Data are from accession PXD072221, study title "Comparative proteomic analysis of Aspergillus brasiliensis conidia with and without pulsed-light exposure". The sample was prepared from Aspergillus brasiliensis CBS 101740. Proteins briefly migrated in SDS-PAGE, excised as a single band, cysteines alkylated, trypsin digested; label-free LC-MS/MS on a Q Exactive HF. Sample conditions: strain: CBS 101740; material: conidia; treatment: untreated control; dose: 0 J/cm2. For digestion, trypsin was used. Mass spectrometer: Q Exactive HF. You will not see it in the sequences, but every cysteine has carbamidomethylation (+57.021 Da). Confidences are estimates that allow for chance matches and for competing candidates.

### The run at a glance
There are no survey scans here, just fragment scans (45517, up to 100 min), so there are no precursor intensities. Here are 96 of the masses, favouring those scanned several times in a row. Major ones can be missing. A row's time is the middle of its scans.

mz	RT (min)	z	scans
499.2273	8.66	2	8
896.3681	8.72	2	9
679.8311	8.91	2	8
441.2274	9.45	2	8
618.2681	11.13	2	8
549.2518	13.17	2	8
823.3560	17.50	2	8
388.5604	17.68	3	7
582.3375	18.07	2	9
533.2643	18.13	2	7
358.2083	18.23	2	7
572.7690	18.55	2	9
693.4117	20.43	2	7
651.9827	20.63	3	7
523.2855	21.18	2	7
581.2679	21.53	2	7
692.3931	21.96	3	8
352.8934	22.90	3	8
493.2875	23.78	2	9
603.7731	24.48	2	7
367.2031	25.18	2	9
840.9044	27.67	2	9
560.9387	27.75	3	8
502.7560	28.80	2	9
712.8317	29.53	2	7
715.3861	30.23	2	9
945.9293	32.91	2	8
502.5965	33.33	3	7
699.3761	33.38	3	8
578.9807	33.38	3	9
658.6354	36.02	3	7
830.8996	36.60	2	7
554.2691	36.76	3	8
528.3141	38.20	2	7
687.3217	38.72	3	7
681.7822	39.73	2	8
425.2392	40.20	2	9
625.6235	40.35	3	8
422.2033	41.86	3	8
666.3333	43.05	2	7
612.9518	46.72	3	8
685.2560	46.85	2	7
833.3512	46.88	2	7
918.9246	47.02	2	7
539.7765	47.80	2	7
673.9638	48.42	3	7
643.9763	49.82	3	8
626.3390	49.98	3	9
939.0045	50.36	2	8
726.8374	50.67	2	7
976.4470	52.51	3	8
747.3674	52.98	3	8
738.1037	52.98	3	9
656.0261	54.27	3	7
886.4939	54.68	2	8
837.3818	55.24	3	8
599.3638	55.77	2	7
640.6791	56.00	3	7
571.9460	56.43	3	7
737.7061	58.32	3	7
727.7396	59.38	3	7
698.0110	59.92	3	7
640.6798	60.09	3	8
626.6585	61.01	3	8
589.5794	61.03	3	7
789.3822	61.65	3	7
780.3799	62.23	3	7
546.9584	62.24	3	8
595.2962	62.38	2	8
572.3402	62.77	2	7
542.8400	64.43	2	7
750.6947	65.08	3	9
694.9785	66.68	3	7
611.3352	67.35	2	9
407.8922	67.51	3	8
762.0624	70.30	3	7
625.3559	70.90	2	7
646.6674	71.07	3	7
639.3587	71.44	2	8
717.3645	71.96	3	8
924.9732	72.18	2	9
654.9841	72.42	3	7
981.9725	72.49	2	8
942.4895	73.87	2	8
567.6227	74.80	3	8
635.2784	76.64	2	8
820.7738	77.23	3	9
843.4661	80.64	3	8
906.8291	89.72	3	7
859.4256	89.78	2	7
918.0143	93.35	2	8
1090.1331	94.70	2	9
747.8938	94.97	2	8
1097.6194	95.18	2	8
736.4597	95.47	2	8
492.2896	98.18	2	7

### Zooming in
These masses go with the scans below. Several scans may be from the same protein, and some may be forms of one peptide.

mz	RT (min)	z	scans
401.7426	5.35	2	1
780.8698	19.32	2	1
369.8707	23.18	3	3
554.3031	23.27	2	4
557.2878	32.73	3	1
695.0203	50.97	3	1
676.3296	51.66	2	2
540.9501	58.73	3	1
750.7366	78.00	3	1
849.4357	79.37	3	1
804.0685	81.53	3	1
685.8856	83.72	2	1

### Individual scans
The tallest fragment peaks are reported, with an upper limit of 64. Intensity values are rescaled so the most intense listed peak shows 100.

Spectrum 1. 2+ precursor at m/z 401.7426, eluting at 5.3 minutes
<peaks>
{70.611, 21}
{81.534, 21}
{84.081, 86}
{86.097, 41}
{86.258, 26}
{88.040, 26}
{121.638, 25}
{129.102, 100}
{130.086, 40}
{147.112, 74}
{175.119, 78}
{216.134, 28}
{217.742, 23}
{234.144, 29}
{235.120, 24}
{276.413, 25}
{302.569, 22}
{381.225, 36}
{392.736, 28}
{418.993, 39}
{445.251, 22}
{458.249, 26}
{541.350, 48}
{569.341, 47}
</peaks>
Peak annotations:
- y1, 147.112
- y2, 234.144
- b2, 216.134
- b5, 569.341
- y1-H2O, 129.102
- y1-NH3, 130.086
- a5, 541.350
- precursor-H2O²⁺, 392.736
- imm K-NH3, 84.081
First choice: SKPKQSK (35%)

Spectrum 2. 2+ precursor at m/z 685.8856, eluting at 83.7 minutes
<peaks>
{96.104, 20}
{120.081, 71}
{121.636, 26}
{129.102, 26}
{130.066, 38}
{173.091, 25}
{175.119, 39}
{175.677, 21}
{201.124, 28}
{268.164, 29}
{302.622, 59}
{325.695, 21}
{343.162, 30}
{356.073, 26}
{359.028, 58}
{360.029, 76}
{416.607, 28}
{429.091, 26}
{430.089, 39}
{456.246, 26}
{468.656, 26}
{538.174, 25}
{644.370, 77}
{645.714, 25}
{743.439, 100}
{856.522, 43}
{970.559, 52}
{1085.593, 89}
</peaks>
Peak annotations:
- y1, 175.119
- y5, 644.370
- y6, 743.439
- y7, 856.522
- y8, 970.559
- y9, 1085.593
- b2, 173.091
- b3-H2O, 268.164
- internal LDN, 343.162
- internal LDNL, 456.246
First choice: ATLDNLVQDILR (99%)

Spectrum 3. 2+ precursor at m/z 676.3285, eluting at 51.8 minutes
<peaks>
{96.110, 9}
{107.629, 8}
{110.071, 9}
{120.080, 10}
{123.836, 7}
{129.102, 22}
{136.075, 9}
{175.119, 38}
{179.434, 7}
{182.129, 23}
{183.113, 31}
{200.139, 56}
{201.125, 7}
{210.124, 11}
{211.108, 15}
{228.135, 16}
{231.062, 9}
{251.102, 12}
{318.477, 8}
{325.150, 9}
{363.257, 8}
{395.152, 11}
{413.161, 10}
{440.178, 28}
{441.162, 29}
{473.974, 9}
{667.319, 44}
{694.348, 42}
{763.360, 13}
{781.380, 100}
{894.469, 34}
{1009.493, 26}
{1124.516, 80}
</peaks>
Peak annotations:
- y1, 175.119
- y6, 694.348
- y7, 781.380
- y8, 894.469
- y9, 1009.493
- y10, 1124.516
- b2, 228.135
- y7-H2O, 763.360
- b2-H2O, 210.124
- b2-NH3, 211.108
- b3-H2O, 325.150
- b4-H2O, 440.178
- b4-NH3, 441.162
- a2, 200.139
- precursor-H2O²⁺, 667.319
- internal DD, 231.062
- imm F, 120.080
First choice: QVDDLSGSFIDR (99%)

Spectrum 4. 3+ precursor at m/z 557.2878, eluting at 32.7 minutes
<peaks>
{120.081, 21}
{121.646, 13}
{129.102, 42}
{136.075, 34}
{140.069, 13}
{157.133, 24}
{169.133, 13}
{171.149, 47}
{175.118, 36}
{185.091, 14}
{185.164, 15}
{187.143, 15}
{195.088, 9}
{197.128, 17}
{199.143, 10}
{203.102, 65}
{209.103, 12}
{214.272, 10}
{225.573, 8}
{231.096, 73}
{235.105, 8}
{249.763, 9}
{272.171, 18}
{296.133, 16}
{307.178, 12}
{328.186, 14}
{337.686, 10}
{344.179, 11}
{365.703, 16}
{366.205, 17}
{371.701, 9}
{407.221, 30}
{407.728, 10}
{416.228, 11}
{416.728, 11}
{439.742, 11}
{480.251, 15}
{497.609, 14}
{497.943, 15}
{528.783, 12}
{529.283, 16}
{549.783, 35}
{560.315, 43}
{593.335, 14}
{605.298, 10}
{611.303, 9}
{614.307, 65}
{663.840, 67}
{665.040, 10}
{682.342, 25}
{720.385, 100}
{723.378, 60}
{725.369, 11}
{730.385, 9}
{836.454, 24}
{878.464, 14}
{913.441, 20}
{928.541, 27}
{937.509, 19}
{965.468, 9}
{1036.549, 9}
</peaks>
Peak annotations:
- y1, 175.118
- y2, 272.171
- y5²⁺, 307.178
- y6²⁺, 371.701
- y9²⁺, 549.783
- y10²⁺, 614.307
- y11²⁺, 663.840
- y12²⁺, 720.385
- b2, 231.096
- b3, 344.179
- y6-NH3, 725.369
- y10-H2O²⁺, 605.298
- a2, 203.102
First choice: TELVENLEEGQRPR (99%)
Looks chimeric with: TGHALLHTLYGQSLR (3+, m/z 556.30): b3 296.133, y5 560.315, b6 593.335, y6 723.378, y7 836.454, y8 937.509

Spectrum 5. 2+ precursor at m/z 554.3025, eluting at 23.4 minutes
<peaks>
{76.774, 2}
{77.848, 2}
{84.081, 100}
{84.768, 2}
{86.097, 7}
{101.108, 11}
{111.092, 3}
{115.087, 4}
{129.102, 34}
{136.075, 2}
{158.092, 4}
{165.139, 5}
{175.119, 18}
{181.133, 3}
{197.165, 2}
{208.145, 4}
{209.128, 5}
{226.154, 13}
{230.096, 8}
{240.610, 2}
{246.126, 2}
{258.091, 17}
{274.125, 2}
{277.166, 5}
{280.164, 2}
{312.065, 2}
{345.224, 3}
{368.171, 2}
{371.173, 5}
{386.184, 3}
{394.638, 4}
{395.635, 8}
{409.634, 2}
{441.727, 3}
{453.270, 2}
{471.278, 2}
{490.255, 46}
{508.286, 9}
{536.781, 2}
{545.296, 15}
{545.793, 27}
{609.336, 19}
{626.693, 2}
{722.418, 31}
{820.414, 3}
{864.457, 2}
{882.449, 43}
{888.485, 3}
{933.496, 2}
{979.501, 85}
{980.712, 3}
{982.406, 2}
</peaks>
Peak annotations:
- y1, 175.119
- y3, 345.224
- y4, 508.286
- y5, 609.336
- y6, 722.418
- y7, 882.449
- y7²⁺, 441.727
- y8, 979.501
- y8²⁺, 490.255
- b2, 226.154
- b3, 386.184
- y1-NH3, 158.092
- b2-H2O, 208.145
- b2-NH3, 209.128
- b3-H2O, 368.171
- a1, 101.108
- precursor-H2O²⁺, 545.296
- precursor-NH3²⁺, 545.793
- internal PC-CO, 230.096
- internal PC, 258.091
- internal PCL, 371.173
- imm K-NH3, 84.081
- imm L/I, 86.097
- imm Y, 136.075
First choice: KPCLTYGLR (99%)

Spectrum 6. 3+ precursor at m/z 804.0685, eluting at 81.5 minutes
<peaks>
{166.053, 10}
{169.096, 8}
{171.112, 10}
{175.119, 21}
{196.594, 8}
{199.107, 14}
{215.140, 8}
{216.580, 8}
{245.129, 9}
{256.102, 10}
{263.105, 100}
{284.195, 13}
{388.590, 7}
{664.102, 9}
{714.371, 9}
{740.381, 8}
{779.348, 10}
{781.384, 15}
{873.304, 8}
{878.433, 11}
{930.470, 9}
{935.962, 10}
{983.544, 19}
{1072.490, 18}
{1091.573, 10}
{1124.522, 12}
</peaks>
Peak annotations:
- y1, 175.119
- y7, 781.384
- y10, 1124.522
- y13²⁺, 740.381
- y16²⁺, 935.962
- b2, 169.096
- b16-H2O²⁺, 878.433
First choice: APQ(deam)LEPFFKQVDDLSGSFIDR (50%) / APQLEPFFKQVDDLSGSFIDR isolated at M+1 (35%) / APQLEPFFKQ(deam)VDDLSGSFIDR (5%)
Either deamidation, or the instrument picked a heavier isotope.

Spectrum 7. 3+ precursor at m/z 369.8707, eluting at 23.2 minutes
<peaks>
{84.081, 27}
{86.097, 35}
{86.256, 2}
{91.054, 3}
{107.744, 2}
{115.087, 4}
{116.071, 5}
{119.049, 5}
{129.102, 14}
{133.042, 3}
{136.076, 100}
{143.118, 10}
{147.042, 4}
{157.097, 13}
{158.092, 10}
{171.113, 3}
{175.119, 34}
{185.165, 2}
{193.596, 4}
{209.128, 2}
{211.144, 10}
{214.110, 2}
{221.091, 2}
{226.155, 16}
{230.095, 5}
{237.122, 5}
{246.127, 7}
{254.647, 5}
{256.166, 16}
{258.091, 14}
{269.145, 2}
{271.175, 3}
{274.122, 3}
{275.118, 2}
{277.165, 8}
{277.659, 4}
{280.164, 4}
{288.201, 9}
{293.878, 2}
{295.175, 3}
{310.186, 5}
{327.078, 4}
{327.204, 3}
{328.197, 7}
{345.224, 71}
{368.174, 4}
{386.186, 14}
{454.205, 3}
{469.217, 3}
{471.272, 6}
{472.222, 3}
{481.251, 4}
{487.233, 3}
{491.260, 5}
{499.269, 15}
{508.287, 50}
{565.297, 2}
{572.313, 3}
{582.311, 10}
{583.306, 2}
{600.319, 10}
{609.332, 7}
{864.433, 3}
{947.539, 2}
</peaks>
The same neutral mass as scan 5, in a different charge state and at about the same time. Shared peaks include scan 5's b2, b3, y1, y3, y4 and y5.
Peak annotations:
- y1, 175.119
- y2, 288.201
- y3, 345.224
- y4, 508.287
- y4²⁺, 254.647
- y5, 609.332
- b2, 226.155
- b3, 386.186
- b3²⁺, 193.596
- b4, 499.269
- b5, 600.319
- y1-NH3, 158.092
- y2-NH3, 271.175
- y3-NH3, 328.197
- y4-NH3, 491.260
- y7-H2O, 864.433
- b2-NH3, 209.128
- b3-H2O, 368.174
- b5-H2O, 582.311
- a4, 471.272
- internal GL-CO, 143.118
- internal GL, 171.113
- internal YG, 221.091
- internal PC-CO, 230.095
- internal CL-CO, 246.127
- internal PC, 258.091
- internal CL, 274.122
- internal PCLT, 472.222
- imm K-NH3, 84.081
- imm L/I, 86.097
- imm C(cam), 133.042
- imm Y, 136.076
First choice: KPCLTYGLR (99%)

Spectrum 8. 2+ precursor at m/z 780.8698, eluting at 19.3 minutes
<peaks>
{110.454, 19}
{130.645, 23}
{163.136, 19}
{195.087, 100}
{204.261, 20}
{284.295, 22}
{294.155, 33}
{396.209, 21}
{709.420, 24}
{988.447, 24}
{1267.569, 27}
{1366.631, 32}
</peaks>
Peak annotations:
- y10, 1267.569
- y11, 1366.631
- b2, 195.087
- b3, 294.155
- y8-NH3, 988.447
First choice: GHVFDTYSSEYKK (60%)

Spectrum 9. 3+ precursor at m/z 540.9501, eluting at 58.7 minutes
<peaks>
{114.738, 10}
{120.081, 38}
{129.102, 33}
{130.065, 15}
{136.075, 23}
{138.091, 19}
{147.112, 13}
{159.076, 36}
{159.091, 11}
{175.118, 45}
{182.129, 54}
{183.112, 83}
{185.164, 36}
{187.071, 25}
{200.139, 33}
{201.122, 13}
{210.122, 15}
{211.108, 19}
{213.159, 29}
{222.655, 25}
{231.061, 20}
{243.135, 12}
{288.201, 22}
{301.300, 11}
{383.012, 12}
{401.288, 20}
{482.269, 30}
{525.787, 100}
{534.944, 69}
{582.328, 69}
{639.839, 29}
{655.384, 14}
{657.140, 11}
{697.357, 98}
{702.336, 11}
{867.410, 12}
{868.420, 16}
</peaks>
Peak annotations:
- y1, 175.118
- y2, 288.201
- y3²⁺, 222.655
- y8²⁺, 482.269
- y9²⁺, 525.787
- y10²⁺, 582.328
- y11²⁺, 639.839
- y12²⁺, 697.357
- y5-NH3, 655.384
- b2-H2O, 210.122
- b2-NH3, 211.108
- a2, 200.139
- precursor-H2O³⁺, 534.944
- internal LS-H2O, 183.112
- internal LS, 201.122
- internal DD, 231.061
- imm F, 120.081
First choice: QVDDLSGSFIDRLR (99%)

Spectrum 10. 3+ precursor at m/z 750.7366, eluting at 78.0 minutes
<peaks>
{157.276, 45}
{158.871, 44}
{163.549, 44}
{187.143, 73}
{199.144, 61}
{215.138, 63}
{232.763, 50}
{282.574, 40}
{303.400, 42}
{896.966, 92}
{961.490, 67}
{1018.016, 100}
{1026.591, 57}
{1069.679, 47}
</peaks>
Peak annotations:
- y15²⁺, 896.966
- y16²⁺, 961.490
- y17²⁺, 1018.016
- b2, 215.138
- a2, 187.143
First choice: TLIEADLLFNLPAREQYSR isolated at M+1 (60%)

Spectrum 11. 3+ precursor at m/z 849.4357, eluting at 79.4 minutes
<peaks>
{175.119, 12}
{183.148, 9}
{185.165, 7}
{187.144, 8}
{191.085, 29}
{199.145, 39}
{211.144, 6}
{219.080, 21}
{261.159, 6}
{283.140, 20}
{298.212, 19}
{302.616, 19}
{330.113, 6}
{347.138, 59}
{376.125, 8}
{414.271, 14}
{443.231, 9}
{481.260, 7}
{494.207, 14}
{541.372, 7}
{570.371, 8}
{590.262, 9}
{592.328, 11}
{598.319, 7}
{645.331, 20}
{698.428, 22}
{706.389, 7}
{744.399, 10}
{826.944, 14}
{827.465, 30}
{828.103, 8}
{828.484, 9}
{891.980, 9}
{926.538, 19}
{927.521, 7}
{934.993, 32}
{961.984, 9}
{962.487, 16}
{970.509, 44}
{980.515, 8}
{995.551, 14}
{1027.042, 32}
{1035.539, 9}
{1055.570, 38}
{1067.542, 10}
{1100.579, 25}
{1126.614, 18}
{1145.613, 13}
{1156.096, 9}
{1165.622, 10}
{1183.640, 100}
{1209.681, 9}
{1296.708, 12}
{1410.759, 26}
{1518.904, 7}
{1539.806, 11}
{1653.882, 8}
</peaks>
Peak annotations:
- y4, 414.271
- y5, 570.371
- y6, 698.428
- y7, 827.465
- y8, 926.538
- y9, 1055.570
- y10, 1126.614
- y11, 1183.640
- y11²⁺, 592.328
- y12, 1296.708
- y13, 1410.759
- y14, 1539.806
- y15²⁺, 826.944
- y17²⁺, 934.993
- y18²⁺, 970.509
- y19²⁺, 1027.042
- y20²⁺, 1100.579
- b2, 219.080
- b3, 347.138
- b4, 494.207
- y11-H2O, 1165.622
- y18-NH3²⁺, 961.984
- y21-NH3²⁺, 1156.096
- b3-CH4SO, 283.140
- b3-NH3, 330.113
- b5-NH3, 590.262
- a2, 191.085
- precursor-CH4SO³⁺, 828.103
- internal PL-CO, 183.148
- internal PL, 211.144
- internal FL, 261.159
- y18-NH3²⁺ isotope, 962.487
First choice: M(ox)AQFLASELENLGAEVEQRPLGK (99%)

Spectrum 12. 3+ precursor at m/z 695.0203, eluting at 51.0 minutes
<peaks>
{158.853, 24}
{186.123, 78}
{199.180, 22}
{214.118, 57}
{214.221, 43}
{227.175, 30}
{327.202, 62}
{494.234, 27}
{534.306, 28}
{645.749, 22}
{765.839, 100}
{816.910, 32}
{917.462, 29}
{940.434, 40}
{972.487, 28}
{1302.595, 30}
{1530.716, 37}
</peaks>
Peak annotations:
- y13, 1302.595
- y15, 1530.716
- y15²⁺, 765.839
- b2, 214.118
- b3, 327.202
- a2, 186.123
- internal LL-CO, 199.180
- internal LL, 227.175
First choice: NVLLLPMGSSTDAAHSVNEK (60%)

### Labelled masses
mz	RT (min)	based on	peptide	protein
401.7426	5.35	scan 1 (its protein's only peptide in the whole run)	SKPKQSK (only a guess)	Zn(2)-C6 fungal-type domain-containing protein (A0A1L9UED1), if the peptide is right (rests on one peptide)
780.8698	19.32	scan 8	GHVFDTYSSEYKK (uncertain)	Pathogenesis associated protein Cap20 (A0A1L9UG54), if the peptide is right
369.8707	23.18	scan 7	KPCLTYGLR	Peptidase M20 dimerisation domain-containing protein (A0A1L9V3I0)
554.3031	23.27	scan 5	KPCLTYGLR	Peptidase M20 dimerisation domain-containing protein (A0A1L9V3I0)
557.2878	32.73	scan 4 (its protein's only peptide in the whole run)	TELVENLEEGQRPR	ABM domain-containing protein (A0A1L9V1K5) (rests on one peptide)
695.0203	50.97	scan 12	NVLLLPMGSSTDAAHSVNEK (uncertain)	Peptidase M20 dimerisation domain-containing protein (A0A1L9V3I0), if the peptide is right
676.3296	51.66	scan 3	QVDDLSGSFIDR	Peptidase M20 dimerisation domain-containing protein (A0A1L9V3I0)
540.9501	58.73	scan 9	QVDDLSGSFIDRLR	Peptidase M20 dimerisation domain-containing protein (A0A1L9V3I0)
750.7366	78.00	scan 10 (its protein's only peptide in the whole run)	TLIEADLLFNLPAREQYSR isolated at M+1 (uncertain)	Non-structural maintenance of chromosomes element 4 (A0A1L9ULG7), if the peptide is right (rests on one peptide)
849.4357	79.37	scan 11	M(ox)AQFLASELENLGAEVEQRPLGK	Peptidase M20 dimerisation domain-containing protein (A0A1L9V3I0)
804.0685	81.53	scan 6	APQ(deam)LEPFFKQVDDLSGSFIDR (uncertain)	Peptidase M20 dimerisation domain-containing protein (A0A1L9V3I0)
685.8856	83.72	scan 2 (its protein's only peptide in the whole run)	ATLDNLVQDILR	Ubiquitin-activating enzyme E1-like (A0A1L9V0P3) (rests on one peptide)

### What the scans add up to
- Scans 3, 5, 6, 7, 9 and 11: 5 peptides of Peptidase M20 dimerisation domain-containing protein (ASPBRDRAFT_37634, A0A1L9V3I0). These scans cover residues 2-24, 45-67 and 203-211 of its 477 residues. Scan 12 may belong here too.